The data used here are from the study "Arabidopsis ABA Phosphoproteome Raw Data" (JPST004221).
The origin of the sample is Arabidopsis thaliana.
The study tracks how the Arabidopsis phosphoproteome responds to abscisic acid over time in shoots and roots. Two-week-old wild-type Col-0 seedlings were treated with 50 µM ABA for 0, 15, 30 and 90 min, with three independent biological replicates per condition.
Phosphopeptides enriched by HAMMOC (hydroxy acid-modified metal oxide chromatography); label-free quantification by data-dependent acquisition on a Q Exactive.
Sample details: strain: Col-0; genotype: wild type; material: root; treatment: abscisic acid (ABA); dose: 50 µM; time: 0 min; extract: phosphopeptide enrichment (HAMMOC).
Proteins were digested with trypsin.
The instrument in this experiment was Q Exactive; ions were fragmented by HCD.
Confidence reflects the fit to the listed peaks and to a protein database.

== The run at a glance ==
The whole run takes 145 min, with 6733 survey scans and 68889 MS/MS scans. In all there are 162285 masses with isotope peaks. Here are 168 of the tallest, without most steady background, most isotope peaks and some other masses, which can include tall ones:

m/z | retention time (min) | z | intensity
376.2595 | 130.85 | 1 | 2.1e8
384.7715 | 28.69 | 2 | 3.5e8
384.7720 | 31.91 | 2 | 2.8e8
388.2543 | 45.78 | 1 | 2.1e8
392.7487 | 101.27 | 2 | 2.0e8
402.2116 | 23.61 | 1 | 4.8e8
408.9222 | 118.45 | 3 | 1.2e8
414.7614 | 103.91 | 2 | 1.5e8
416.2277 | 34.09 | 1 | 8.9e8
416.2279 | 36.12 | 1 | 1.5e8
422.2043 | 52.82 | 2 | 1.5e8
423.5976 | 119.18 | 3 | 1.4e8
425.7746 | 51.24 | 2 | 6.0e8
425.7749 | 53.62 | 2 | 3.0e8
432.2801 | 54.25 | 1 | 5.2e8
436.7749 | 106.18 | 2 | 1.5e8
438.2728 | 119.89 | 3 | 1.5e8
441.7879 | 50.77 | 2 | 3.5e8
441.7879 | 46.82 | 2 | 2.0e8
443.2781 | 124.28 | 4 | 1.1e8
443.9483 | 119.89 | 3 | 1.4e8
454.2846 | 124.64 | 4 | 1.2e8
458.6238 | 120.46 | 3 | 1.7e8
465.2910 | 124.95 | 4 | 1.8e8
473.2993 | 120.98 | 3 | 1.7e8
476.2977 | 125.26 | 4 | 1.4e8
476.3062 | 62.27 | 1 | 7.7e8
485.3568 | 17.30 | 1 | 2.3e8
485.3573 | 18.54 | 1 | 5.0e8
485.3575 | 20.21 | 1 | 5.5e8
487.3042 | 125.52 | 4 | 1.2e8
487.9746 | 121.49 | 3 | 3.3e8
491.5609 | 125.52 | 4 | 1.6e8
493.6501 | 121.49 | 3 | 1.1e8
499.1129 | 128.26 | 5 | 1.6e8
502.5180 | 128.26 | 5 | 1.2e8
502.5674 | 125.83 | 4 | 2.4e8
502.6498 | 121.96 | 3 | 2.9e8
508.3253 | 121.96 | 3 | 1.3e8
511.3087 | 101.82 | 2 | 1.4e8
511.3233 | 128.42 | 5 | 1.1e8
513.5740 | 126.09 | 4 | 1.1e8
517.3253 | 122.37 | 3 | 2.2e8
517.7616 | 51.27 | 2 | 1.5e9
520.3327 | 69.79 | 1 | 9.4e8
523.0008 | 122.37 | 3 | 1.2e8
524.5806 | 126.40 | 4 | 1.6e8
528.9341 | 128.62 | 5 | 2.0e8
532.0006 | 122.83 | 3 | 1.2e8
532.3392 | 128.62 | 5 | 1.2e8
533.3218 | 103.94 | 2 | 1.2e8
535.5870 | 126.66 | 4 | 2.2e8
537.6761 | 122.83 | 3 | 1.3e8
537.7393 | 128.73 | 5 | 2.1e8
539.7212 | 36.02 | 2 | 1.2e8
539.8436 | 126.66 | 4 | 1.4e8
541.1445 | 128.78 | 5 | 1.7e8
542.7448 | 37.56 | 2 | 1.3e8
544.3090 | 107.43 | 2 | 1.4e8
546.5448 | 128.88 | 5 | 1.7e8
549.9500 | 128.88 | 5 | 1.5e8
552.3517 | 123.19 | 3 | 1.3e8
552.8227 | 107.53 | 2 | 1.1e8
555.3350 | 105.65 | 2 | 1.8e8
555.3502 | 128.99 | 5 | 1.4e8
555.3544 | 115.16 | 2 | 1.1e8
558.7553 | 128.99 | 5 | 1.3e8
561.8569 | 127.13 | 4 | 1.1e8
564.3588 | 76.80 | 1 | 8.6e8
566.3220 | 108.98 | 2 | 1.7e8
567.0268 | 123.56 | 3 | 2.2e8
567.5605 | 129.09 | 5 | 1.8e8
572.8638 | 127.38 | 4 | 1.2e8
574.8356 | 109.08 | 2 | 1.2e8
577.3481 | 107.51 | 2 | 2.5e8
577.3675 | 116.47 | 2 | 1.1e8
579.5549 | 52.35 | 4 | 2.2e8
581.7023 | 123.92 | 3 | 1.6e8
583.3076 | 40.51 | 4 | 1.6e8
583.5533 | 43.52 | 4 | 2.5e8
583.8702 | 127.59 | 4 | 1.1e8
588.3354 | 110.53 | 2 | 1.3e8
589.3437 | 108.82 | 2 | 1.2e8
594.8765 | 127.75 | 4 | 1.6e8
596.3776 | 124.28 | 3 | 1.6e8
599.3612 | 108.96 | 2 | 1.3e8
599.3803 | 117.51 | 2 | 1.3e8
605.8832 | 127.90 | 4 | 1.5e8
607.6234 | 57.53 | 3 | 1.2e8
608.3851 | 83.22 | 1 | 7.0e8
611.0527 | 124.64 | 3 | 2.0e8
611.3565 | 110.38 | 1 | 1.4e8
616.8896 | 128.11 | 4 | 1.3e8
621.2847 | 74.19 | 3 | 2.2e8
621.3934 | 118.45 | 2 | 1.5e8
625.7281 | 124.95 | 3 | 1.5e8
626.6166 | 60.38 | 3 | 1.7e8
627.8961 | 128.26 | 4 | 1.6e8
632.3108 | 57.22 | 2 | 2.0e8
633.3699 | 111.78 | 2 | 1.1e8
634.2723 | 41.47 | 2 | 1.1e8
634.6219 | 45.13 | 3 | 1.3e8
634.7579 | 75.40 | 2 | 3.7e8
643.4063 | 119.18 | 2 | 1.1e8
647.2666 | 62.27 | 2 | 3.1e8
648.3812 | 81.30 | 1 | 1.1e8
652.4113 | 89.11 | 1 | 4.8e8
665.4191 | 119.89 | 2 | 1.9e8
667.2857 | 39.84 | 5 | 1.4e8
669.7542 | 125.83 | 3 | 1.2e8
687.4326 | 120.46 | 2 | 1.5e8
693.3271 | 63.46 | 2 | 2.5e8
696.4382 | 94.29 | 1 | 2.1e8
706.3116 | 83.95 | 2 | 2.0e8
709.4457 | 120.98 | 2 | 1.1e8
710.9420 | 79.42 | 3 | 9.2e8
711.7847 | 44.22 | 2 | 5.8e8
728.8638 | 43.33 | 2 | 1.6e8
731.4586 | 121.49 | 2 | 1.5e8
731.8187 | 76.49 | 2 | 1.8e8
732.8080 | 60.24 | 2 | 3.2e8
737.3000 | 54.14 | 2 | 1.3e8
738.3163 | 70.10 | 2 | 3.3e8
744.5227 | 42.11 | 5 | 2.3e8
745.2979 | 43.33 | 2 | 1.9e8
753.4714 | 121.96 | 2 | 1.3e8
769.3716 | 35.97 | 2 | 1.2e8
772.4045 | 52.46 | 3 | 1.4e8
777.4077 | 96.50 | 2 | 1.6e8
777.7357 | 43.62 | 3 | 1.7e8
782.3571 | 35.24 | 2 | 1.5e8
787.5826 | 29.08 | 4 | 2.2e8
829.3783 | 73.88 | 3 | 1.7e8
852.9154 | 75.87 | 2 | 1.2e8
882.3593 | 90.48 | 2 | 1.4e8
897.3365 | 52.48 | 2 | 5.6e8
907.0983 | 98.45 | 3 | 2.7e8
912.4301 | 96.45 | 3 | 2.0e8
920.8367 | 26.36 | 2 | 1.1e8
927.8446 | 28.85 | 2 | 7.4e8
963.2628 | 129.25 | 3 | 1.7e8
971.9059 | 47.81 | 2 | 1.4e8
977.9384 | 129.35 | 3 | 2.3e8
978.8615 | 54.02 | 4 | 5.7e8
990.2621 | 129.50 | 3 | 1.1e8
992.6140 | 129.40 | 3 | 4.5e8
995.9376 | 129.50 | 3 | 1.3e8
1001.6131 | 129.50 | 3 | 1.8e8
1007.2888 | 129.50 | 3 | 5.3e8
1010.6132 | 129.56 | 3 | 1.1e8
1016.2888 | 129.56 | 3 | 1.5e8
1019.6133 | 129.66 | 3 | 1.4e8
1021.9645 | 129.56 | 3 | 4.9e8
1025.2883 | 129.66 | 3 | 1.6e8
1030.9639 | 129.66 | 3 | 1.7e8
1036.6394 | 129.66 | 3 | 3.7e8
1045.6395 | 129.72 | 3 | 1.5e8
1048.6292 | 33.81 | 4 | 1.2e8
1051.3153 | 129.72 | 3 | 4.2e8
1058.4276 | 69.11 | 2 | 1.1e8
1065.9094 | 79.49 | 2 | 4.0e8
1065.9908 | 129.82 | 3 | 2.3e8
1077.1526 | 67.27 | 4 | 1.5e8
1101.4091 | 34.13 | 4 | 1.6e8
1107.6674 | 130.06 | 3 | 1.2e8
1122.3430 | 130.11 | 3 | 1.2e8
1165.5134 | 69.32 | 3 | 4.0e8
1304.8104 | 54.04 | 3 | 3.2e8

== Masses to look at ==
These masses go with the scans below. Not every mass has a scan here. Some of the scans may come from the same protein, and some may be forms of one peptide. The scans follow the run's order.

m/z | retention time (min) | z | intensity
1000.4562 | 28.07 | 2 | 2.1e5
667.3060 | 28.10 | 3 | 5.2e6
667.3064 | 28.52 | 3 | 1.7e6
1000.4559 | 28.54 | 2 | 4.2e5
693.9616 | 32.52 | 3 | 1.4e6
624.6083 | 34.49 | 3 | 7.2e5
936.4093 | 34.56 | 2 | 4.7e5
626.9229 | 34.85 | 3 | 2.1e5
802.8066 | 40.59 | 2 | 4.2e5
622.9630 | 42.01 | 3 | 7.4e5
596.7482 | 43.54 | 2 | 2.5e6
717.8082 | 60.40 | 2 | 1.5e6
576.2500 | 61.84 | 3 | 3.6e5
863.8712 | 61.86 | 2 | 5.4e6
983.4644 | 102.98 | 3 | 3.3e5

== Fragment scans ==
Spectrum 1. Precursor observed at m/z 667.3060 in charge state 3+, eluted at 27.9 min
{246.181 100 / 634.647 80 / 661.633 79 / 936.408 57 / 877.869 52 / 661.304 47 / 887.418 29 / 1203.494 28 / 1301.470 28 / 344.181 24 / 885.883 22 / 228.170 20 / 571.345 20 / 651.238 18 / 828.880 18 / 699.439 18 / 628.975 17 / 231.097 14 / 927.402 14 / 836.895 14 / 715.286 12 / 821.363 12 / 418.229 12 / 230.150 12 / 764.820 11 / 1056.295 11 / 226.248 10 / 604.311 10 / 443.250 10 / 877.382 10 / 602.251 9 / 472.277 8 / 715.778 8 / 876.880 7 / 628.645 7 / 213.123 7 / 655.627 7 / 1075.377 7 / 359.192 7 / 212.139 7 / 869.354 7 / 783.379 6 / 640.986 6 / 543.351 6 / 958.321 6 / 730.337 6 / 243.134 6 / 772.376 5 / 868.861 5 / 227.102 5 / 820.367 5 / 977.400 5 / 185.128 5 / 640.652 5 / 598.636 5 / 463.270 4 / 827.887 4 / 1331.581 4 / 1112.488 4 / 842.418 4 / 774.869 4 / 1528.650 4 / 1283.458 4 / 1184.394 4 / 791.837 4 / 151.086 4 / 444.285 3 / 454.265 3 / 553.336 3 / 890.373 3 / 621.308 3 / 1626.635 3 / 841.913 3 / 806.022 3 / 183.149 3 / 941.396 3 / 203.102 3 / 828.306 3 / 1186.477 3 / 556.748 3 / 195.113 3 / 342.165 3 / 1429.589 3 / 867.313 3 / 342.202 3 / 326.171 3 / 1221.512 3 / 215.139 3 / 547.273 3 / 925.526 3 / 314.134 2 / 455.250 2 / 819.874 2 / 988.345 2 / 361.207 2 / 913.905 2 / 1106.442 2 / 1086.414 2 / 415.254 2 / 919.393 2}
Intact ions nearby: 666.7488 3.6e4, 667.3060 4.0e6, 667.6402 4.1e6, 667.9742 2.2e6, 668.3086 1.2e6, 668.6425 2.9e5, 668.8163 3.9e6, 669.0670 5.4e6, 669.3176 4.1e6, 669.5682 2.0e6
Call: KTEIVKPESC[+57.0215]S[+79.9663]NEGDVK
Confidence: secure
Protein: Uncharacterized protein (AXX17_At4g22610, A0A178UYG5)
Explained peaks:
| m/z | ion |
|---|---|
| 246.181 | y2 |
| 361.207 | y3 |
| 418.229 | y4 |
| 547.273 | y5 |
| 828.306 | y7 |
| 988.345 | y8 |
| 1075.377 | y9 |
| 1301.470 | y11 |
| 651.238 | y11++ |
| 715.286 | y12++ |
| 764.820 | y13++ |
| 821.363 | y14++ |
| 885.883 | y15++ |
| 936.408 | y16++ |
| 230.150 | b2 |
| 359.192 | b3 |
| 472.277 | b4 |
| 571.345 | b5 |
| 699.439 | b6 |
| 925.526 | b8 |
| 463.270 | b8++ |
| 791.837 | b13++ |
| 877.869 | b15++ |
| 927.402 | b16++ |
| 228.170 | y2-H2O |
| 344.181 | y3-NH3 |
| 730.337 | y7-H3PO4 |
| 890.373 | y8-H3PO4 |
| 977.400 | y9-H3PO4 |
| 1106.442 | y10-H3PO4 |
| 1203.494 | y11-H3PO4 |
| 1283.458 | y11-H2O |
| 602.251 | y11-H3PO4++ |
| 1331.581 | y12-H3PO4 |
| 772.376 | y14-H3PO4++ |
| 836.895 | y15-H3PO4++ |
| 876.880 | y15-H2O++ |
| 887.418 | y16-H3PO4++ |
| 212.139 | b2-H2O |
| 213.123 | b2-NH3 |
| 342.165 | b3-NH3 |
| 454.265 | b4-H2O |
| 455.250 | b4-NH3 |
| 553.336 | b5-H2O |
| 621.308 | b11-H3PO4++ |
| 828.880 | b15-H3PO4++ |
| 868.861 | b15-H2O++ |
| 869.354 | b15-NH3++ |
| 444.285 | a4 |
| 543.351 | a5 |
| 634.647 | precursor-H3PO4+++ |
| 661.633 | precursor-NH3+++ |
| 203.102 | TE-CO internal |
| 215.139 | EI-CO internal |
| 227.102 | PE internal |
| 231.097 | TE internal |
| 243.134 | EI internal |
| 314.134 | PES internal |
| 342.202 | EIV internal |
| 443.250 | TEIV internal |
| 877.382 | y15-H2O++ M+1 |

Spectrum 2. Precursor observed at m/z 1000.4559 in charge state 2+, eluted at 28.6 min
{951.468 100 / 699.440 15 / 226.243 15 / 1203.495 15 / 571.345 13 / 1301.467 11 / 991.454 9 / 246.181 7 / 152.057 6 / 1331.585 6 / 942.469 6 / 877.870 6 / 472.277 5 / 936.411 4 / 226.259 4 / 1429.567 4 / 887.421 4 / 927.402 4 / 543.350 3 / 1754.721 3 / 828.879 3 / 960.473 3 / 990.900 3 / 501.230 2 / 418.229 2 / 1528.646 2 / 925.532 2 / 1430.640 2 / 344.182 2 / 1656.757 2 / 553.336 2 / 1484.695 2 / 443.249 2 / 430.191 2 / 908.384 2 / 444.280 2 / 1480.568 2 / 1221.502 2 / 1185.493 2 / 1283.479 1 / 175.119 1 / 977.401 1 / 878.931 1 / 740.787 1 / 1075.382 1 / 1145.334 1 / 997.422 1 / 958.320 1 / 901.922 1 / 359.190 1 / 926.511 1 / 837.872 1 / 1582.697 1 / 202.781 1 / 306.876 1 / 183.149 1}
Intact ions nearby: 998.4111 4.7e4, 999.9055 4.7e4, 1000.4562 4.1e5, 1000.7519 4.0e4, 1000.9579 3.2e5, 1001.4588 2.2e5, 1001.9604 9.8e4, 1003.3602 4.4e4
The same neutral mass as scan 1, at another charge. A modification may sit on another residue here, which would move the fragments between the two sites. The peaks in common include scan 1's b8, b15++, b16++, y2, y4, y9, y11 and y16++.
Call: KTEIVKPES[+79.9663]C[+57.0215]SNEGDVK
Confidence: probable
Next best: KTEIVKPESC[+57.0215]S[+79.9663]NEGDVK (outside chance)
Protein: Uncharacterized protein (AXX17_At4g22610, A0A178UYG5)
Explained peaks, assuming the first:
| m/z | ion |
|---|---|
| 246.181 | y2 |
| 418.229 | y4 |
| 908.384 | y8 |
| 1075.382 | y9 |
| 1301.467 | y11 |
| 1429.567 | y12 |
| 1528.646 | y13 |
| 936.411 | y16++ |
| 359.190 | b3 |
| 472.277 | b4 |
| 571.345 | b5 |
| 699.440 | b6 |
| 925.532 | b8 |
| 1582.697 | b13 |
| 1754.721 | b15 |
| 877.870 | b15++ |
| 927.402 | b16++ |
| 344.182 | y3-NH3 |
| 977.401 | y9-H3PO4 |
| 1203.495 | y11-H3PO4 |
| 1283.479 | y11-H2O |
| 1331.585 | y12-H3PO4 |
| 1430.640 | y13-H3PO4 |
| 887.421 | y16-H3PO4++ |
| 553.336 | b5-H2O |
| 1484.695 | b13-H3PO4 |
| 1656.757 | b15-H3PO4 |
| 828.879 | b15-H3PO4++ |
| 444.280 | a4 |
| 543.350 | a5 |
| 951.468 | precursor-H3PO4++ |
| 991.454 | precursor-H2O++ |
| 443.249 | TEIV internal |

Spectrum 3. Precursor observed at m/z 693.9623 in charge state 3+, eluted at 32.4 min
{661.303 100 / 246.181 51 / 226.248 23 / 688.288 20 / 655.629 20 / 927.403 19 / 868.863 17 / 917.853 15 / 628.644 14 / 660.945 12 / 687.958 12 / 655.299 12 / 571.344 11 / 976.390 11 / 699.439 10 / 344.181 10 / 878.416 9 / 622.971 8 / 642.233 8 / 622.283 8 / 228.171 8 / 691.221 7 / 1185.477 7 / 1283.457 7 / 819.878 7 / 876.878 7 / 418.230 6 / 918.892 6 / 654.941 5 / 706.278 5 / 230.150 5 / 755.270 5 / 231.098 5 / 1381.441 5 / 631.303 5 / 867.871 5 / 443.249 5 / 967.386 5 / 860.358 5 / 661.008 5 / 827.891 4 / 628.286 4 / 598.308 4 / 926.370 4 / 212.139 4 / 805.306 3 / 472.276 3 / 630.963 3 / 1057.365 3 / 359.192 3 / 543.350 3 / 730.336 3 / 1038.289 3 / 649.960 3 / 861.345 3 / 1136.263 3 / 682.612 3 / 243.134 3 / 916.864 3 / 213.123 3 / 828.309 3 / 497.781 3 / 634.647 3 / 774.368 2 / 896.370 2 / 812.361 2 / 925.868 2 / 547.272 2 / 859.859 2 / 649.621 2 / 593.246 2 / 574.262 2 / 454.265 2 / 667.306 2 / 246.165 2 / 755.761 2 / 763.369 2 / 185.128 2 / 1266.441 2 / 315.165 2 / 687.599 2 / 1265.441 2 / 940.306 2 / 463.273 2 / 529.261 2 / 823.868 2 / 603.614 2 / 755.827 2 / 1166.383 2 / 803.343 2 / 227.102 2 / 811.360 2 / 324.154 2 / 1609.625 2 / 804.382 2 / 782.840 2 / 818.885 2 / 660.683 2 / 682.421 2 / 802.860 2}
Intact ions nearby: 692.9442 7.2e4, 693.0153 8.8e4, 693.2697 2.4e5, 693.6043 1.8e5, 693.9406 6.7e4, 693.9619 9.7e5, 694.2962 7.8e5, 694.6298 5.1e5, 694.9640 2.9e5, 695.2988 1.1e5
Relative to scan 2, the neutral mass is about 79.97 Da heavier. Shared peaks include that scan's b3, b4, b5, b6, y2 and y4. Moved by the same mass, divided by the ion's charge: scan 2's b15++ to 917.853, b16++ to 967.386, y11 to 1381.441, y16++ to 976.390.
Call: KTEIVKPES[+79.9663]C[+57.0215]S[+79.9663]NEGDVK
Confidence: secure
Protein: Uncharacterized protein (AXX17_At4g22610, A0A178UYG5)
Explained peaks:
| m/z | ion |
|---|---|
| 246.181 | y2 |
| 418.230 | y4 |
| 547.272 | y5 |
| 828.309 | y7 |
| 1381.441 | y11 |
| 691.221 | y11++ |
| 755.270 | y12++ |
| 861.345 | y14++ |
| 925.868 | y15++ |
| 976.390 | y16++ |
| 230.150 | b2 |
| 359.192 | b3 |
| 472.276 | b4 |
| 571.344 | b5 |
| 699.439 | b6 |
| 463.273 | b8++ |
| 917.853 | b15++ |
| 967.386 | b16++ |
| 228.171 | y2-H2O |
| 344.181 | y3-NH3 |
| 529.261 | y5-H2O |
| 730.336 | y7-H3PO4 |
| 1057.365 | y9-H3PO4 |
| 1283.457 | y11-H3PO4 |
| 642.233 | y11-H3PO4++ |
| 706.278 | y12-H3PO4++ |
| 812.361 | y14-H3PO4++ |
| 876.878 | y15-H3PO4++ |
| 916.864 | y15-H2O++ |
| 927.403 | y16-H3PO4++ |
| 212.139 | b2-H2O |
| 213.123 | b2-NH3 |
| 454.265 | b4-H2O |
| 497.781 | b9-H3PO4++ |
| 782.840 | b13-H3PO4++ |
| 868.863 | b15-H3PO4++ |
| 543.350 | a5 |
| 687.958 | precursor-H2O+++ |
| 688.288 | precursor-NH3+++ |
| 227.102 | PE internal |
| 231.098 | TE internal |
| 243.134 | EI internal |
| 443.249 | TEIV internal |
| 926.370 | y15++ M+1 |

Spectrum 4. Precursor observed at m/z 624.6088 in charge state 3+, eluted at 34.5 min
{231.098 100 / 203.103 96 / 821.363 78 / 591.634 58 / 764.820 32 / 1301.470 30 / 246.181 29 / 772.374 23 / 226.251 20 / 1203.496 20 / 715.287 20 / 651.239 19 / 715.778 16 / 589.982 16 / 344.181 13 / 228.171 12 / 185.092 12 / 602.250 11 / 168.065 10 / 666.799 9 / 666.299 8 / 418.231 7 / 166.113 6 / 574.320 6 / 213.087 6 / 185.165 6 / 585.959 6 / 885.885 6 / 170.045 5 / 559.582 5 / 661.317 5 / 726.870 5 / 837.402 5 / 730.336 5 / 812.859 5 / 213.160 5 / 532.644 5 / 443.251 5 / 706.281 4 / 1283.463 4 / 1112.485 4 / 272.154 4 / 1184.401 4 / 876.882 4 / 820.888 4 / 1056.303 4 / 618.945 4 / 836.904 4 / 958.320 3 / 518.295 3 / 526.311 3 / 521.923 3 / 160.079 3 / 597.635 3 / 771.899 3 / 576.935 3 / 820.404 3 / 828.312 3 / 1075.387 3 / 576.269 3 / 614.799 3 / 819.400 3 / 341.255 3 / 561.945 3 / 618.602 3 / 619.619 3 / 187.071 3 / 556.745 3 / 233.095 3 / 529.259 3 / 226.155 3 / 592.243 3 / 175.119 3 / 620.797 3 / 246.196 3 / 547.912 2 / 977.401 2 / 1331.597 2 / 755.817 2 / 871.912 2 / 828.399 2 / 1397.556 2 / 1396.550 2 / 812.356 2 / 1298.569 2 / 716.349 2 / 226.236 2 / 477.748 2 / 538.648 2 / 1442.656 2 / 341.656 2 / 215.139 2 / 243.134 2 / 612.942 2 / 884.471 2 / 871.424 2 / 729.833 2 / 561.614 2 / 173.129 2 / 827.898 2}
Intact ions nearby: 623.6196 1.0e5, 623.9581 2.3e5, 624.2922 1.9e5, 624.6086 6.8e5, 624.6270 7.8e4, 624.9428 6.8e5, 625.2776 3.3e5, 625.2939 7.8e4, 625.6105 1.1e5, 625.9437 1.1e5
Relative to scan 1, this peptide measures about 128.09 Da lighter. The peaks in common include that scan's y4, y7, y11, y11++, y12++, y13++, y14++ and y15++. Shifted by that mass: scan 1's b3 to 231.098 (b2 here), b4 to 344.181 (b3 here), b5 to 443.251 (b4 here).
Call: TEIVKPESC[+57.0215]S[+79.9663]NEGDVK
Confidence: secure
Protein: Uncharacterized protein (AXX17_At4g22610, A0A178UYG5)
Explained peaks:
| m/z | ion |
|---|---|
| 246.181 | y2 |
| 418.231 | y4 |
| 661.317 | y6 |
| 828.312 | y7 |
| 1301.470 | y11 |
| 651.239 | y11++ |
| 715.287 | y12++ |
| 764.820 | y13++ |
| 821.363 | y14++ |
| 547.912 | y14+++ |
| 885.885 | y15++ |
| 231.098 | b2 |
| 344.181 | b3 |
| 443.251 | b4 |
| 884.471 | b8 |
| 228.171 | y2-H2O |
| 529.259 | y5-H2O |
| 730.336 | y7-H3PO4 |
| 977.401 | y9-H3PO4 |
| 1203.496 | y11-H3PO4 |
| 1283.463 | y11-H2O |
| 602.250 | y11-H3PO4++ |
| 1331.597 | y12-H3PO4 |
| 666.299 | y12-H3PO4++ |
| 706.281 | y12-H2O++ |
| 755.817 | y13-H2O++ |
| 772.374 | y14-H3PO4++ |
| 812.356 | y14-H2O++ |
| 836.904 | y15-H3PO4++ |
| 876.882 | y15-H2O++ |
| 213.087 | b2-H2O |
| 203.103 | a2 |
| 618.602 | precursor-H2O+++ |
| 185.165 | IV-CO internal |
| 187.071 | EG internal |
| 213.160 | IV internal |
| 215.139 | EI-CO internal |
| 226.155 | KP internal |
| 243.134 | EI internal |
| 341.255 | IVK internal |
| 666.799 | y12-H3PO4++ M+1 |
| 837.402 | y15-H3PO4++ M+1 |

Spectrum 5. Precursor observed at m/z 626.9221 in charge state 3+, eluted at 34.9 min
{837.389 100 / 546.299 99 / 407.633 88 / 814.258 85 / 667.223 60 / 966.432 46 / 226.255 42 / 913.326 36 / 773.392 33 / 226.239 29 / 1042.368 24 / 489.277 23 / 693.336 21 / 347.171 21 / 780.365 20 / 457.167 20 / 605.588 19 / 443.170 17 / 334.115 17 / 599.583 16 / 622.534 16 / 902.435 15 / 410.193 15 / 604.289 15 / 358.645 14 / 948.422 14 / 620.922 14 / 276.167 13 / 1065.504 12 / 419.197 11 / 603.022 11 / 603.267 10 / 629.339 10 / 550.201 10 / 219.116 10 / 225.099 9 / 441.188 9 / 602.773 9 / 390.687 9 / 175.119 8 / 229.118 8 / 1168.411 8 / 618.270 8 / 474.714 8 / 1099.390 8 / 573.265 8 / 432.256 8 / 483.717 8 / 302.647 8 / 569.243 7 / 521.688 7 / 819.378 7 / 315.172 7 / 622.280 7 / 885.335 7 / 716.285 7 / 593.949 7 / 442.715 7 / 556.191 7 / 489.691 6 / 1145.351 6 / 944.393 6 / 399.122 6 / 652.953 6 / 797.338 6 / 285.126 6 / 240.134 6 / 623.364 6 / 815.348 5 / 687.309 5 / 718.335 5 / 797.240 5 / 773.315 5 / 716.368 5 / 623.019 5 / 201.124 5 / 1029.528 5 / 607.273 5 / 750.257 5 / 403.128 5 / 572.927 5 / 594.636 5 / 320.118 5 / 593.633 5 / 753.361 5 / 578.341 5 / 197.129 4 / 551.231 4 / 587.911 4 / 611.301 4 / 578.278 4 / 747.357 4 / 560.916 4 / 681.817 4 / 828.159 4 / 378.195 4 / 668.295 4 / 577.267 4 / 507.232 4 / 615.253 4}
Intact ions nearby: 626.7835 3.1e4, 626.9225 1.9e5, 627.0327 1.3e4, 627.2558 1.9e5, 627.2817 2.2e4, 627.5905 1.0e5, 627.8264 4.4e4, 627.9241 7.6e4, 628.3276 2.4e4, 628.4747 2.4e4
Call: HSS[+79.9663]FQM[+15.9949]VEGSM[+15.9949]GGGVTR
Confidence: probable
Next best: HS[+79.9663]SFQM[+15.9949]VEGSM[+15.9949]GGGVTR (outside chance)
Protein: G-box-binding factor 4 (GBF4, P42777)
Explained peaks, assuming the first:
| m/z | ion |
|---|---|
| 175.119 | y1 |
| 276.167 | y2 |
| 432.256 | y4 |
| 489.277 | y5 |
| 546.299 | y6 |
| 693.336 | y7 |
| 347.171 | y7++ |
| 780.365 | y8 |
| 390.687 | y8++ |
| 837.389 | y9 |
| 419.197 | y9++ |
| 966.432 | y10 |
| 483.717 | y10++ |
| 1065.504 | y11 |
| 225.099 | b2 |
| 667.223 | b5 |
| 334.115 | b5++ |
| 814.258 | b6 |
| 407.633 | b6++ |
| 913.326 | b7 |
| 457.167 | b7++ |
| 1042.368 | b8 |
| 521.688 | b8++ |
| 1099.390 | b9 |
| 550.201 | b9++ |
| 629.339 | y7-CH4SO |
| 315.172 | y7-CH4SO++ |
| 716.368 | y8-CH4SO |
| 773.392 | y9-CH4SO |
| 819.378 | y9-H2O |
| 410.193 | y9-H2O++ |
| 902.435 | y10-CH4SO |
| 948.422 | y10-H2O |
| 474.714 | y10-H2O++ |
| 441.188 | b4-H3PO4 |
| 569.243 | b5-H3PO4 |
| 285.126 | b5-H3PO4++ |
| 716.285 | b6-H3PO4 |
| 750.257 | b6-CH4SO |
| 358.645 | b6-H3PO4++ |
| 399.122 | b6-NH3++ |
| 815.348 | b7-H3PO4 |
| 944.393 | b8-H3PO4 |
| 1168.411 | b10-H2O |
| 885.335 | a7 |
| 605.588 | precursor-CH4SO+++ |
| 620.922 | precursor-H2O+++ |
| 201.124 | VT internal |
| 229.118 | VE internal |

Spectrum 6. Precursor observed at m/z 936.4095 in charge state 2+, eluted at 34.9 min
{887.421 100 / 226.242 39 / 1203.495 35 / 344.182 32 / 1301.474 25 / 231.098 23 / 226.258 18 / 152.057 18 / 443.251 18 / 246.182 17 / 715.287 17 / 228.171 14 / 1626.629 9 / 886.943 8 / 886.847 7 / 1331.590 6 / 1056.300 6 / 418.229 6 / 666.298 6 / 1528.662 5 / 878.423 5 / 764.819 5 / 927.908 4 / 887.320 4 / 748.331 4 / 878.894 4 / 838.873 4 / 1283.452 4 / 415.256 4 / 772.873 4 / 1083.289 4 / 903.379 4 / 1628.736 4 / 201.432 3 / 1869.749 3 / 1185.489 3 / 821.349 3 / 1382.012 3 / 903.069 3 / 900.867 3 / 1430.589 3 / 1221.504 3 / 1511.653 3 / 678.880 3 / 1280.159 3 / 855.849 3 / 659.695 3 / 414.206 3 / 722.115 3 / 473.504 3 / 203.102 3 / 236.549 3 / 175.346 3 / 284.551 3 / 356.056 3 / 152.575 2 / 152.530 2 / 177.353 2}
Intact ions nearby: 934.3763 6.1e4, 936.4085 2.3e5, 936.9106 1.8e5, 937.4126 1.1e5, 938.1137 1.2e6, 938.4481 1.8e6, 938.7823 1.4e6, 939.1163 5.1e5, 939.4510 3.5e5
Call: TEIVKPESC[+57.0215]S[+79.9663]NEGDVK
Confidence: uncertain
Next best: TEIVKPES[+79.9663]C[+57.0215]SNEGDVK (uncertain)
Protein: Uncharacterized protein (AXX17_At4g22610, A0A178UYG5)
Explained peaks, assuming the first:
| m/z | ion |
|---|---|
| 246.182 | y2 |
| 418.229 | y4 |
| 1301.474 | y11 |
| 715.287 | y12++ |
| 764.819 | y13++ |
| 231.098 | b2 |
| 344.182 | b3 |
| 443.251 | b4 |
| 1626.629 | b14 |
| 228.171 | y2-H2O |
| 1203.495 | y11-H3PO4 |
| 1283.452 | y11-H2O |
| 1331.590 | y12-H3PO4 |
| 666.298 | y12-H3PO4++ |
| 203.102 | a2 |
| 415.256 | a4 |
| 887.421 | precursor-H3PO4++ |

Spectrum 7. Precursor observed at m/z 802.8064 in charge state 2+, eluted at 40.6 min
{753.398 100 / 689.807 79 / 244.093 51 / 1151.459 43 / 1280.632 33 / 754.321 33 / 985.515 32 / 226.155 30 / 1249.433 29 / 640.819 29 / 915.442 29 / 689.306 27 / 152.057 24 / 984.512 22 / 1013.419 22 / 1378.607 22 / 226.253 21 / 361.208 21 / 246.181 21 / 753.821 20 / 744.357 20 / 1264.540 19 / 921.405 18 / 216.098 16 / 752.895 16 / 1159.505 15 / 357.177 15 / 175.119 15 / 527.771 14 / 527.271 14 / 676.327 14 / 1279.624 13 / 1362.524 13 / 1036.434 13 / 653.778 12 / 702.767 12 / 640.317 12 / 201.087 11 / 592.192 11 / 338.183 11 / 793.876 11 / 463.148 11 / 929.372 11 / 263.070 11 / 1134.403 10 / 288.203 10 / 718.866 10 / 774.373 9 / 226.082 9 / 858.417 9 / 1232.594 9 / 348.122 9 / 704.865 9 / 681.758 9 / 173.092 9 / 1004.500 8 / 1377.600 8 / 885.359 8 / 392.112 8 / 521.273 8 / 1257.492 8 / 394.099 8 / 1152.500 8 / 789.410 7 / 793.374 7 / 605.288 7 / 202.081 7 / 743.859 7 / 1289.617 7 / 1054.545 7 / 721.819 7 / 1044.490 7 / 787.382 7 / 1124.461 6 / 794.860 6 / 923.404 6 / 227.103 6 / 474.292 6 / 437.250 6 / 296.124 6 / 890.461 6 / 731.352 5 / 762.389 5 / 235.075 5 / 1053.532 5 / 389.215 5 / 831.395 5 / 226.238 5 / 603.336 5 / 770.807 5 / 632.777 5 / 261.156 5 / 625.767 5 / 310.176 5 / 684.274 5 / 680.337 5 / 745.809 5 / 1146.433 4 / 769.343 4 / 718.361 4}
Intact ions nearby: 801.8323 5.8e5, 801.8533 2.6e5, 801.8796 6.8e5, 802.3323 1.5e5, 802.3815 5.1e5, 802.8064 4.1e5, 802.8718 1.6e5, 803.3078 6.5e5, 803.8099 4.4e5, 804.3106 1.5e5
Call: AEM[+15.9949]DEGAS[+79.9663]DEIDVK
Confidence: secure
Protein: G-box-binding factor 4 (GBF4, P42777)
Explained peaks:
| m/z | ion |
|---|---|
| 246.181 | y2 |
| 361.208 | y3 |
| 474.292 | y4 |
| 603.336 | y5 |
| 718.361 | y6 |
| 885.359 | y7 |
| 1013.419 | y9 |
| 1257.492 | y11 |
| 702.767 | y12++ |
| 201.087 | b2 |
| 348.122 | b3 |
| 463.148 | b4 |
| 592.192 | b5 |
| 787.382 | y7-H3PO4 |
| 858.417 | y8-H3PO4 |
| 915.442 | y9-H3PO4 |
| 1044.490 | y10-H3PO4 |
| 1159.505 | y11-H3PO4 |
| 653.778 | y12-H3PO4++ |
| 1146.433 | b11-H3PO4 |
| 173.092 | a2 |
| 753.821 | precursor-H3PO4++ |
| 770.807 | precursor-CH4SO++ |
| 754.321 | precursor-H3PO4++ M+1 |

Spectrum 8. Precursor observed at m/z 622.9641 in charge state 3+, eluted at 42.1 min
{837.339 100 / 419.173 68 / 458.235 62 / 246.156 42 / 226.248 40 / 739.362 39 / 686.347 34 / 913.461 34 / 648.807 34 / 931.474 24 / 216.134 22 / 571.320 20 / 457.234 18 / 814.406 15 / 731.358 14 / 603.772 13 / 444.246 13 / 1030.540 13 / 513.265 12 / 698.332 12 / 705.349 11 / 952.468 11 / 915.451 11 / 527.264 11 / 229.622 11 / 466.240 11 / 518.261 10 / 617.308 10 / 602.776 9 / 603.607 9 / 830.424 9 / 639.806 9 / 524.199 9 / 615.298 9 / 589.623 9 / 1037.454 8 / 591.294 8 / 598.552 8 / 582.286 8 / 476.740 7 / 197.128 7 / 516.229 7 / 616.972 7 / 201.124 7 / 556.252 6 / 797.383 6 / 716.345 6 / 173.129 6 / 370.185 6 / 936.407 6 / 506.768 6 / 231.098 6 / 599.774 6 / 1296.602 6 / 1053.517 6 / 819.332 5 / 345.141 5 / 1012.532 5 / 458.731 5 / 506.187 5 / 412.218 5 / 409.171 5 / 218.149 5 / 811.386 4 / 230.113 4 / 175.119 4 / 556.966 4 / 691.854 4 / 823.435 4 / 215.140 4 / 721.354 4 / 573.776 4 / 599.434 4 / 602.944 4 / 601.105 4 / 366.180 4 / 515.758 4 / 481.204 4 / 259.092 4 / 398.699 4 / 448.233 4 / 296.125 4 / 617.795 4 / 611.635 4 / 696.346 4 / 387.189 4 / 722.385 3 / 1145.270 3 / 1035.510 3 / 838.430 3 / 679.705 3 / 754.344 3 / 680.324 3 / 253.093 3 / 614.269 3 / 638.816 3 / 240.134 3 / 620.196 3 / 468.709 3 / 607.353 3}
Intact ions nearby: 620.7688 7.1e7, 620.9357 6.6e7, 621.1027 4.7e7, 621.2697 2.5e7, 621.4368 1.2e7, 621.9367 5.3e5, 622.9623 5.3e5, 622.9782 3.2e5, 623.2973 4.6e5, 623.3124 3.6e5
Call: SKPSTTEVTVPES[+79.9663]PEAK
Confidence: secure
Protein: Receptor protein kinase-like protein At4g34220 (At4g34220, Q94C77)
Explained peaks:
| m/z | ion |
|---|---|
| 218.149 | y2 |
| 444.246 | y4 |
| 837.339 | y7 |
| 419.173 | y7++ |
| 936.407 | y8 |
| 468.709 | y8++ |
| 1037.454 | y9 |
| 216.134 | b2 |
| 731.358 | b7 |
| 366.180 | b7++ |
| 830.424 | b8 |
| 931.474 | b9 |
| 466.240 | b9++ |
| 1030.540 | b10 |
| 201.124 | y2-NH3 |
| 513.265 | y5-H3PO4 |
| 739.362 | y7-H3PO4 |
| 819.332 | y7-H2O |
| 370.185 | y7-H3PO4++ |
| 838.430 | y8-H3PO4 |
| 913.461 | b9-H2O |
| 457.234 | b9-H2O++ |
| 1012.532 | b10-H2O |
| 506.768 | b10-H2O++ |
| 197.128 | VP internal |
| 231.098 | TE internal |
| 387.189 | PSTT internal |
| 516.229 | PSTTE internal |
| 615.298 | PSTTEV internal |
| 620.196 | PES[+79.9663]PE internal |

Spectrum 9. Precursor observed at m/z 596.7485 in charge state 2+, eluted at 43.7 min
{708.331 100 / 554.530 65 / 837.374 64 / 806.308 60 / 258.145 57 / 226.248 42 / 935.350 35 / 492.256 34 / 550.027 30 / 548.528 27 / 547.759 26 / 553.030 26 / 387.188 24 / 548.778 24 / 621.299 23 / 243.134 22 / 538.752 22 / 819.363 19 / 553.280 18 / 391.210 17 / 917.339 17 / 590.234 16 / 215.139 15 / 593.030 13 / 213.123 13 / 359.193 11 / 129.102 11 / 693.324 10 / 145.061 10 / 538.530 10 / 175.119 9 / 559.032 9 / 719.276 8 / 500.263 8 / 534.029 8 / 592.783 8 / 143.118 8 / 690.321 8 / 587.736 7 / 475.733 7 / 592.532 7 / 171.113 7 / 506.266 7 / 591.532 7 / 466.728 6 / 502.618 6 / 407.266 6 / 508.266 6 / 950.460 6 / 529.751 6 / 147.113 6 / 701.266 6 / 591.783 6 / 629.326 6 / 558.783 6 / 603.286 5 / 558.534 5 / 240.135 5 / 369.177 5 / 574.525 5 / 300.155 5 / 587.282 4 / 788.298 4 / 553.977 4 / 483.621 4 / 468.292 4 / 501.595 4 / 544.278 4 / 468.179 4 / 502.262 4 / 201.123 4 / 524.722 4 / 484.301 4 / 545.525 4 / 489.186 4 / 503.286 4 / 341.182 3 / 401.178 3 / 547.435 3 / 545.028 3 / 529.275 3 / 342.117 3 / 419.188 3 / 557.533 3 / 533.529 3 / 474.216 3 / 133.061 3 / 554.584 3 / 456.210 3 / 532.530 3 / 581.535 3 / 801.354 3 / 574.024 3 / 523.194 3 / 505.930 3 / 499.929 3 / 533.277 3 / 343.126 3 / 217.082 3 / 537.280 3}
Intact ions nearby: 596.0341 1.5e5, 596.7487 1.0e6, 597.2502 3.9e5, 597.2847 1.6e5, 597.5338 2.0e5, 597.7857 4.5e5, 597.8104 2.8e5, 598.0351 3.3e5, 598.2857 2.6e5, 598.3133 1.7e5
Call: SGLESETFS[+79.9663]R
Confidence: secure
Protein: Cellulose synthase A catalytic subunit 5 [UDP-forming] (CESA5, Q8L778)
Explained peaks:
| m/z | ion |
|---|---|
| 175.119 | y1 |
| 342.117 | y2 |
| 489.186 | y3 |
| 590.234 | y4 |
| 719.276 | y5 |
| 806.308 | y6 |
| 935.350 | y7 |
| 468.179 | y7++ |
| 524.722 | y8++ |
| 145.061 | b2 |
| 258.145 | b3 |
| 387.188 | b4 |
| 474.216 | b5 |
| 391.210 | y3-H3PO4 |
| 492.256 | y4-H3PO4 |
| 621.299 | y5-H3PO4 |
| 701.266 | y5-H2O |
| 708.331 | y6-H3PO4 |
| 788.298 | y6-H2O |
| 837.374 | y7-H3PO4 |
| 917.339 | y7-H2O |
| 419.188 | y7-H3PO4++ |
| 950.460 | y8-H3PO4 |
| 475.733 | y8-H3PO4++ |
| 240.135 | b3-H2O |
| 369.177 | b4-H2O |
| 456.210 | b5-H2O |
| 359.193 | a4 |
| 547.759 | precursor-H3PO4++ |
| 143.118 | GL-CO internal |
| 171.113 | GL internal |
| 215.139 | LE-CO internal |
| 217.082 | ES internal |
| 243.134 | LE internal |
| 300.155 | GLE internal |

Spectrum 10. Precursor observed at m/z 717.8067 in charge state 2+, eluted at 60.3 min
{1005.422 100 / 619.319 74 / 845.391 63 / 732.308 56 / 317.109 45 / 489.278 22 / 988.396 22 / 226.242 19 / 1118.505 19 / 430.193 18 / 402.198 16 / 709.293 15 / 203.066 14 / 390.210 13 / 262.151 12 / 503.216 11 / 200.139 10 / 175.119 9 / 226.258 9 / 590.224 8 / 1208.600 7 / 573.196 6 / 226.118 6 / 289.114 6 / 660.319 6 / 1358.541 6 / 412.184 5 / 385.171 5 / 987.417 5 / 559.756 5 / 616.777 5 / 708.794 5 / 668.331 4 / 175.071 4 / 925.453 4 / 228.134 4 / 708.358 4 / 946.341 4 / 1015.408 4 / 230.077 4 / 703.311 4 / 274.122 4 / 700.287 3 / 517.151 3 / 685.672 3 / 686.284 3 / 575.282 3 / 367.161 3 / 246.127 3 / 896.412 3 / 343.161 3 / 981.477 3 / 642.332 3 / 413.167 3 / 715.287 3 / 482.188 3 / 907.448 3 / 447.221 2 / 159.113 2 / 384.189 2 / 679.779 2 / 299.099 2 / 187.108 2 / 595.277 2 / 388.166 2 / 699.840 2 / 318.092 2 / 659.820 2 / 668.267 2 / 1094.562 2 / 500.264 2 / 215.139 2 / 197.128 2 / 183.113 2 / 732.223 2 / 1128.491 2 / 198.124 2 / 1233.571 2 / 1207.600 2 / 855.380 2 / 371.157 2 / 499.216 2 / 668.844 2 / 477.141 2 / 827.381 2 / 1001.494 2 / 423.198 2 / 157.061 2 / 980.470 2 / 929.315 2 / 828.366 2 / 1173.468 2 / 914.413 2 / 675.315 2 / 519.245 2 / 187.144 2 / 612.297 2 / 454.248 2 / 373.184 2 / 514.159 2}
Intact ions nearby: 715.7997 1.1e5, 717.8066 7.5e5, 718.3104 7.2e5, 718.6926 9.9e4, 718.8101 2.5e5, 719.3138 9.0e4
Call: SDNLC[+57.0215]LY[+79.9663]VQSR
Confidence: secure
Protein: Hypothetical Ser-Thr protein kinase (DYRKP-3, Q9XEE4)
Explained peaks:
| m/z | ion |
|---|---|
| 175.119 | y1 |
| 262.151 | y2 |
| 390.210 | y3 |
| 489.278 | y4 |
| 732.308 | y5 |
| 845.391 | y6 |
| 423.198 | y6++ |
| 1005.422 | y7 |
| 503.216 | y7++ |
| 1118.505 | y8 |
| 559.756 | y8++ |
| 616.777 | y9++ |
| 203.066 | b2 |
| 317.109 | b3 |
| 430.193 | b4 |
| 590.224 | b5 |
| 703.311 | b6 |
| 946.341 | b7 |
| 1173.468 | b9 |
| 373.184 | y3-NH3 |
| 715.287 | y5-NH3 |
| 827.381 | y6-H2O |
| 828.366 | y6-NH3 |
| 987.417 | y7-H2O |
| 988.396 | y7-NH3 |
| 299.099 | b3-H2O |
| 412.184 | b4-H2O |
| 413.167 | b4-NH3 |
| 573.196 | b5-NH3 |
| 686.284 | b6-NH3 |
| 929.315 | b7-NH3 |
| 175.071 | a2 |
| 289.114 | a3 |
| 402.198 | a4 |
| 675.315 | a6 |
| 709.293 | precursor-NH3++ |
| 200.139 | NL-CO internal |
| 228.134 | NL internal |
| 230.077 | DN internal |
| 246.127 | LC[+57.0215]-CO internal |
| 274.122 | LC[+57.0215] internal |
| 343.161 | DNL internal |
| 388.166 | NLC[+57.0215] internal |
| 517.151 | C[+57.0215]LY[+79.9663] internal |

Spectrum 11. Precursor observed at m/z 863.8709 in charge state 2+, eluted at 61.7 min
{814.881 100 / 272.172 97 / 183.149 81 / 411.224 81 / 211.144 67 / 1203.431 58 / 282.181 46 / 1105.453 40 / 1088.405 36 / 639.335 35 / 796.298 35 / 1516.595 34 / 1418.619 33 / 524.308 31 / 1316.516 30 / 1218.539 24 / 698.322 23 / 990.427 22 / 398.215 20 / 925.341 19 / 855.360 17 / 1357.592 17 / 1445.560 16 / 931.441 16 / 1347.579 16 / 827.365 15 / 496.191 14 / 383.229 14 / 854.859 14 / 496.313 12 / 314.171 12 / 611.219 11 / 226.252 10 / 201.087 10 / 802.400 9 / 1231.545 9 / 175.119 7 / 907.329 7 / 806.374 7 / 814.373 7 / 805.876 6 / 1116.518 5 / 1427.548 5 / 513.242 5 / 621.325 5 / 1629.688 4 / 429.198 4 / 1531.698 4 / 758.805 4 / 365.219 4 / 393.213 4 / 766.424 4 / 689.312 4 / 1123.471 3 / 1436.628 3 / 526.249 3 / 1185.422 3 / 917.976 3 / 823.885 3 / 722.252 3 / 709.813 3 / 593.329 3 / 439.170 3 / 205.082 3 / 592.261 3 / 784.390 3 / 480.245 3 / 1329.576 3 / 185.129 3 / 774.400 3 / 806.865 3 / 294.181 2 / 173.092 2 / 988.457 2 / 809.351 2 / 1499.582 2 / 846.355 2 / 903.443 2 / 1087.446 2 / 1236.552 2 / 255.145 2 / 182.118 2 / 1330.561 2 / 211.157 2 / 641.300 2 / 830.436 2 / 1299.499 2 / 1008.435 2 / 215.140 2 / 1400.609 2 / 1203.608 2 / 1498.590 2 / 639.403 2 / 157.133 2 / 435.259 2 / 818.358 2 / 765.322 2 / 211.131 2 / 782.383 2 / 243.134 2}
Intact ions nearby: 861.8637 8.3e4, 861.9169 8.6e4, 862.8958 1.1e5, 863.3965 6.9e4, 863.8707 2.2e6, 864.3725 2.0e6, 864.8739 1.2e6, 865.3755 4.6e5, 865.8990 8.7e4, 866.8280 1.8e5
Call: PLAEIDYEGQDGS[+79.9663]PR
Confidence: secure
Protein: hypothetical protein (AT9943_LOCUS1748, A0A7G2DUN1)
Explained peaks:
| m/z | ion |
|---|---|
| 175.119 | y1 |
| 272.172 | y2 |
| 439.170 | y3 |
| 496.191 | y4 |
| 611.219 | y5 |
| 796.298 | y7 |
| 925.341 | y8 |
| 1088.405 | y9 |
| 1203.431 | y10 |
| 1316.516 | y11 |
| 1445.560 | y12 |
| 1516.595 | y13 |
| 758.805 | y13++ |
| 1629.688 | y14 |
| 211.144 | b2 |
| 282.181 | b3 |
| 411.224 | b4 |
| 524.308 | b5 |
| 639.335 | b6 |
| 802.400 | b7 |
| 931.441 | b8 |
| 988.457 | b9 |
| 1116.518 | b10 |
| 1231.545 | b11 |
| 255.145 | y2-NH3 |
| 398.215 | y4-H3PO4 |
| 513.242 | y5-H3PO4 |
| 641.300 | y6-H3PO4 |
| 722.252 | y6-NH3 |
| 698.322 | y7-H3PO4 |
| 827.365 | y8-H3PO4 |
| 907.329 | y8-H2O |
| 990.427 | y9-H3PO4 |
| 1105.453 | y10-H3PO4 |
| 1185.422 | y10-H2O |
| 1218.539 | y11-H3PO4 |
| 1299.499 | y11-NH3 |
| 1347.579 | y12-H3PO4 |
| 1427.548 | y12-H2O |
| 1418.619 | y13-H3PO4 |
| 1498.590 | y13-H2O |
| 1499.582 | y13-NH3 |
| 709.813 | y13-H3PO4++ |
| 1531.698 | y14-H3PO4 |
| 393.213 | b4-H2O |
| 621.325 | b6-H2O |
| 784.390 | b7-H2O |
| 1357.592 | b13-H3PO4 |
| 183.149 | a2 |
| 383.229 | a4 |
| 496.313 | a5 |
| 774.400 | a7 |
| 903.443 | a8 |
| 814.881 | precursor-H3PO4++ |
| 854.859 | precursor-H2O++ |
| 855.360 | precursor-NH3++ |
| 157.133 | LA-CO internal |
| 173.092 | AE-CO internal |
| 185.129 | LA internal |
| 201.087 | AE internal |
| 215.140 | EI-CO internal |
| 243.134 | EI internal |
| 314.171 | LAE internal |
| 429.198 | AEID internal |

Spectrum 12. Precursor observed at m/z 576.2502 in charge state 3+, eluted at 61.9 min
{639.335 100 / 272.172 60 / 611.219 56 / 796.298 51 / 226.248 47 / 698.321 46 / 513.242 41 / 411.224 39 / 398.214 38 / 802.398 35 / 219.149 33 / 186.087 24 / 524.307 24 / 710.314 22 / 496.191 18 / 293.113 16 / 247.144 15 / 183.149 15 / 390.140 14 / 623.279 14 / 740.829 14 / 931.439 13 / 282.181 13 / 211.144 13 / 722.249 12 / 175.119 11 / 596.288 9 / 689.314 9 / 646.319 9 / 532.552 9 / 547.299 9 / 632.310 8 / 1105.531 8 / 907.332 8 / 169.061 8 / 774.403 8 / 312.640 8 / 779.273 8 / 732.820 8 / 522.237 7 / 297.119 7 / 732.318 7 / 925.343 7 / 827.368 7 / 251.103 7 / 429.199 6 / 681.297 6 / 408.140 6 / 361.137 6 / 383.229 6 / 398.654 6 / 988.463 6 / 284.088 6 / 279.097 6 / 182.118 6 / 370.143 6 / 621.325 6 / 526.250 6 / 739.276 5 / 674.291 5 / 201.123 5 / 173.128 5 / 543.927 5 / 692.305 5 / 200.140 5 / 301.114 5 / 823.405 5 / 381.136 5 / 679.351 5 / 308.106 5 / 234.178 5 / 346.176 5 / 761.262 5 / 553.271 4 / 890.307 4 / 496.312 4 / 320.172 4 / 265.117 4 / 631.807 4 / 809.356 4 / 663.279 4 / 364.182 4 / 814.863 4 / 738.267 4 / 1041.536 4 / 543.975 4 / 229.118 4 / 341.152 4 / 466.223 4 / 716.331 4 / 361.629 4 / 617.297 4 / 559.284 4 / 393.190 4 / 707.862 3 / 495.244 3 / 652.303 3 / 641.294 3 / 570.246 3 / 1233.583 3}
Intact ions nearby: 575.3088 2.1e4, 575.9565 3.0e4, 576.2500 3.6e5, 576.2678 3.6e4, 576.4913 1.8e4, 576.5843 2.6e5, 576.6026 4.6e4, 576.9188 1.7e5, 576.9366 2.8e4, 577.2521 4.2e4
The same neutral mass as scan 11, at another charge and at about the same time. Shared peaks include that scan's b8, b9, y1, y2, y4, y5, y7 and y8.
Call: PLAEIDYEGQDGS[+79.9663]PR
Confidence: secure
Protein: hypothetical protein (AT9943_LOCUS1748, A0A7G2DUN1)
Explained peaks:
| m/z | ion |
|---|---|
| 175.119 | y1 |
| 272.172 | y2 |
| 496.191 | y4 |
| 611.219 | y5 |
| 739.276 | y6 |
| 370.143 | y6++ |
| 796.298 | y7 |
| 398.654 | y7++ |
| 925.343 | y8 |
| 211.144 | b2 |
| 282.181 | b3 |
| 411.224 | b4 |
| 524.307 | b5 |
| 639.335 | b6 |
| 802.398 | b7 |
| 931.439 | b8 |
| 988.463 | b9 |
| 398.214 | y4-H3PO4 |
| 513.242 | y5-H3PO4 |
| 641.294 | y6-H3PO4 |
| 722.249 | y6-NH3 |
| 361.137 | y6-H2O++ |
| 361.629 | y6-NH3++ |
| 698.321 | y7-H3PO4 |
| 779.273 | y7-NH3 |
| 390.140 | y7-NH3++ |
| 827.368 | y8-H3PO4 |
| 907.332 | y8-H2O |
| 674.291 | y12-H3PO4++ |
| 621.325 | b6-H2O |
| 183.149 | a2 |
| 383.229 | a4 |
| 496.312 | a5 |
| 774.403 | a7 |
| 570.246 | precursor-H2O+++ |
| 186.087 | GQ internal |
| 201.123 | ID-CO internal |
| 229.118 | ID internal |
| 251.103 | DY-CO internal |
| 265.117 | YE-CO internal |
| 279.097 | DY internal |
| 293.113 | YE internal |
| 301.114 | GQD internal |
| 408.140 | DYE internal |
| 429.199 | AEID internal |

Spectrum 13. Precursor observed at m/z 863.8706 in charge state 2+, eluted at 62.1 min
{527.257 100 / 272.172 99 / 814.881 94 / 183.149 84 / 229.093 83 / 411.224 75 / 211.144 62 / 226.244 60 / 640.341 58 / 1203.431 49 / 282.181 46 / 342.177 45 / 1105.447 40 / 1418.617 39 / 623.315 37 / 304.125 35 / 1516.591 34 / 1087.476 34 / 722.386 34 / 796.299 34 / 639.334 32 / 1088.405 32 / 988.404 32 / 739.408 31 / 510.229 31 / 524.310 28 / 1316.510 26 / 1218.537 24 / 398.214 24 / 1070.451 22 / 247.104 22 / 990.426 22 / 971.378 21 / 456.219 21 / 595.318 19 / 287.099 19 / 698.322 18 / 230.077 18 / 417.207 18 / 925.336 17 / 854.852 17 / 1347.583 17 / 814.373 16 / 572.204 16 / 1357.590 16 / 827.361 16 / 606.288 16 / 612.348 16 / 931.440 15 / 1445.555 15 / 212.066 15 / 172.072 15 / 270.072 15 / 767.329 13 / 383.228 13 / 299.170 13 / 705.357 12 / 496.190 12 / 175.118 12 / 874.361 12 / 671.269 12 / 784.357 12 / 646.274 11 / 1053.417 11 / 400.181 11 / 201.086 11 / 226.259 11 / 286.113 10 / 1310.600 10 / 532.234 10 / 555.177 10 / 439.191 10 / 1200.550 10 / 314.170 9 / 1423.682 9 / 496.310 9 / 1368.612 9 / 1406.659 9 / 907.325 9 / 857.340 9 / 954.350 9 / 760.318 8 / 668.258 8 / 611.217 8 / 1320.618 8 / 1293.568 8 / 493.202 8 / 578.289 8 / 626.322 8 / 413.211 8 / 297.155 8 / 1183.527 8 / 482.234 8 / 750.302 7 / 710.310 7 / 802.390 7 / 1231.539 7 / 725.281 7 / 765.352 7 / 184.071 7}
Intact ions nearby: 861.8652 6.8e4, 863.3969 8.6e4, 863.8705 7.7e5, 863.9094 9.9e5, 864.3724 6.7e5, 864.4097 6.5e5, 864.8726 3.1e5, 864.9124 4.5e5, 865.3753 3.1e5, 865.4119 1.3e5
Same precursor as scan 11 and at about the same time. The peaks in common include scan 11's y5, y7, y8, y9, y10, y11, y12 and y13.
Call: PLAEIDYEGQDGS[+79.9663]PR
Confidence: secure
Protein: hypothetical protein (AT9943_LOCUS1748, A0A7G2DUN1)
Explained peaks:
| m/z | ion |
|---|---|
| 175.118 | y1 |
| 272.172 | y2 |
| 496.190 | y4 |
| 611.217 | y5 |
| 796.299 | y7 |
| 925.336 | y8 |
| 1088.405 | y9 |
| 1203.431 | y10 |
| 1316.510 | y11 |
| 1445.555 | y12 |
| 1516.591 | y13 |
| 211.144 | b2 |
| 282.181 | b3 |
| 411.224 | b4 |
| 524.310 | b5 |
| 639.334 | b6 |
| 802.390 | b7 |
| 931.440 | b8 |
| 1231.539 | b11 |
| 398.214 | y4-H3PO4 |
| 698.322 | y7-H3PO4 |
| 827.361 | y8-H3PO4 |
| 907.325 | y8-H2O |
| 990.426 | y9-H3PO4 |
| 1105.447 | y10-H3PO4 |
| 1218.537 | y11-H3PO4 |
| 1347.583 | y12-H3PO4 |
| 1418.617 | y13-H3PO4 |
| 1357.590 | b13-H3PO4 |
| 183.149 | a2 |
| 383.228 | a4 |
| 496.310 | a5 |
| 814.881 | precursor-H3PO4++ |
| 201.086 | AE internal |
| 314.170 | LAE internal |

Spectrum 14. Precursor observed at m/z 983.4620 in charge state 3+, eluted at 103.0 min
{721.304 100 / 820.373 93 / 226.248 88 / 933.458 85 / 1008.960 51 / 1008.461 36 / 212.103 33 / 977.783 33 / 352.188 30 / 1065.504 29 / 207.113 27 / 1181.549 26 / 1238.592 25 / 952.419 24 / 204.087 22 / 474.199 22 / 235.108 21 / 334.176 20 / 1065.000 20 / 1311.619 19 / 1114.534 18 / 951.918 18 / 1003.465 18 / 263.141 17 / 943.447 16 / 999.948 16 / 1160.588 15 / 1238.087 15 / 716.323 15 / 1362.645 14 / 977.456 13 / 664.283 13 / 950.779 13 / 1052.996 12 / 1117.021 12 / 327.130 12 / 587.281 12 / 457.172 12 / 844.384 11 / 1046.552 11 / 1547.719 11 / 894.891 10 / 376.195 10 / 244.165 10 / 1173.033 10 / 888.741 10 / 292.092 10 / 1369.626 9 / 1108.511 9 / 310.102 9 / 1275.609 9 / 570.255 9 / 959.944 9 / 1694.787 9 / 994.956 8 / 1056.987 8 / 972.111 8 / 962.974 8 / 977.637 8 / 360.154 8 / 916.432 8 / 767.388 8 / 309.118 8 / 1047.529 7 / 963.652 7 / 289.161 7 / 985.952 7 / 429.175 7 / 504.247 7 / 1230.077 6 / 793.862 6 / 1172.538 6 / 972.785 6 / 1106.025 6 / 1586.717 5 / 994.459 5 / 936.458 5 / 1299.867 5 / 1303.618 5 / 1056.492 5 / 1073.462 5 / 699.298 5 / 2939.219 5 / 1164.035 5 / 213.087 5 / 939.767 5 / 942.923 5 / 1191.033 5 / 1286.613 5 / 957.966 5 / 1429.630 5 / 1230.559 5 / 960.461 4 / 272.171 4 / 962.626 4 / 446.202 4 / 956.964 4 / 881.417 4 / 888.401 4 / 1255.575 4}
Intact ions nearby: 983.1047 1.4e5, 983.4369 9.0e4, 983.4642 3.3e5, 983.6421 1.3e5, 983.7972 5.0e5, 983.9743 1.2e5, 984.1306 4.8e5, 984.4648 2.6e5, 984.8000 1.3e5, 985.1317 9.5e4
Call: NPDFLEQVSSHFGQSDNIIVGC[+57.0215]QSGGR
Confidence: secure
Protein: Thiosulfate sulfurtransferase 16, chloroplastic (STR16, Q39129)
Explained peaks:
| m/z | ion |
|---|---|
| 289.161 | y3 |
| 376.195 | y4 |
| 504.247 | y5 |
| 664.283 | y6 |
| 721.304 | y7 |
| 820.373 | y8 |
| 933.458 | y9 |
| 1046.552 | y10 |
| 1160.588 | y11 |
| 1275.609 | y12 |
| 1362.645 | y13 |
| 1547.719 | y15 |
| 1694.787 | y16 |
| 916.432 | y17++ |
| 959.944 | y18++ |
| 1003.465 | y19++ |
| 1052.996 | y20++ |
| 1117.021 | y21++ |
| 1181.549 | y22++ |
| 1238.087 | y23++ |
| 1311.619 | y24++ |
| 212.103 | b2 |
| 327.130 | b3 |
| 474.199 | b4 |
| 587.281 | b5 |
| 716.323 | b6 |
| 844.384 | b7 |
| 943.447 | b8 |
| 1586.717 | b14 |
| 793.862 | b14++ |
| 894.891 | b16++ |
| 951.918 | b17++ |
| 1008.461 | b18++ |
| 1065.000 | b19++ |
| 1114.534 | b20++ |
| 994.459 | y19-H2O++ |
| 994.956 | y19-NH3++ |
| 1108.511 | y21-NH3++ |
| 1172.538 | y22-H2O++ |
| 1173.033 | y22-NH3++ |
| 309.118 | b3-H2O |
| 310.102 | b3-NH3 |
| 457.172 | b4-NH3 |
| 570.255 | b5-NH3 |
| 699.298 | b6-NH3 |
| 942.923 | b17-H2O++ |
| 999.948 | b18-NH3++ |
| 1056.492 | b19-NH3++ |
| 1106.025 | b20-NH3++ |
| 446.202 | a4 |
| 977.456 | precursor-H2O+++ |
| 977.783 | precursor-NH3+++ |
| 213.087 | PD internal |
| 360.154 | PDF internal |
| 952.419 | b17++ M+1 |
| 1008.960 | b18++ M+1 |
| 1056.987 | b19-NH3++ M+1 |
| 1065.504 | b19++ M+1 |
| 1238.592 | y23++ M+1 |

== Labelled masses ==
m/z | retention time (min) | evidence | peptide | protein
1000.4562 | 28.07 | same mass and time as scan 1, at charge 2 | KTEIVKPESC[+57.0215]S[+79.9663]NEGDVK | Uncharacterized protein (A0A178UYG5)
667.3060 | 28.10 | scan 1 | KTEIVKPESC[+57.0215]S[+79.9663]NEGDVK | Uncharacterized protein (A0A178UYG5)
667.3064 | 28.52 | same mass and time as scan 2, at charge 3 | KTEIVKPES[+79.9663]C[+57.0215]SNEGDVK (site uncertain) | Uncharacterized protein (A0A178UYG5)
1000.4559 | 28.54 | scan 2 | KTEIVKPES[+79.9663]C[+57.0215]SNEGDVK (site uncertain) | Uncharacterized protein (A0A178UYG5)
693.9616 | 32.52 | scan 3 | KTEIVKPES[+79.9663]C[+57.0215]S[+79.9663]NEGDVK | Uncharacterized protein (A0A178UYG5)
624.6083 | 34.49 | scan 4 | TEIVKPESC[+57.0215]S[+79.9663]NEGDVK | Uncharacterized protein (A0A178UYG5)
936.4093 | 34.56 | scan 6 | TEIVKPESC[+57.0215]S[+79.9663]NEGDVK (site uncertain) | Uncharacterized protein (A0A178UYG5)
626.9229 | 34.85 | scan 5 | HSS[+79.9663]FQM[+15.9949]VEGSM[+15.9949]GGGVTR (site uncertain) | GBF4
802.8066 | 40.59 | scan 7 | AEM[+15.9949]DEGAS[+79.9663]DEIDVK | GBF4
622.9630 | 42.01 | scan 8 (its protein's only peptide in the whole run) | SKPSTTEVTVPES[+79.9663]PEAK | At4g34220 (rests on one peptide)
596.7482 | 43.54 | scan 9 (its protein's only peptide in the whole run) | SGLESETFS[+79.9663]R | CESA5 (rests on one peptide)
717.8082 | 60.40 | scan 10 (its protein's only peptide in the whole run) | SDNLC[+57.0215]LY[+79.9663]VQSR | DYRKP-3 (rests on one peptide)
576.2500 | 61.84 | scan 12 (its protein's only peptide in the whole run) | PLAEIDYEGQDGS[+79.9663]PR | hypothetical protein (A0A7G2DUN1) (rests on one peptide)
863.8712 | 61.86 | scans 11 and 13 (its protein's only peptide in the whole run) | PLAEIDYEGQDGS[+79.9663]PR | hypothetical protein (A0A7G2DUN1) (rests on one peptide)
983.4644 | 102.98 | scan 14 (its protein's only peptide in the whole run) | NPDFLEQVSSHFGQSDNIIVGC[+57.0215]QSGGR | STR16 (rests on one peptide)

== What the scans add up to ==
- Scans 1, 2, 3, 4 and 6: 2 peptides of Uncharacterized protein (AXX17_At4g22610, A0A178UYG5). These scans cover residues 159-175 of its 220 residues.
- Scans 5 and 7: 2 peptides of G-box-binding factor 4 (GBF4, P42777). These scans cover residues 122-135 and 156-172 of its 270 residues.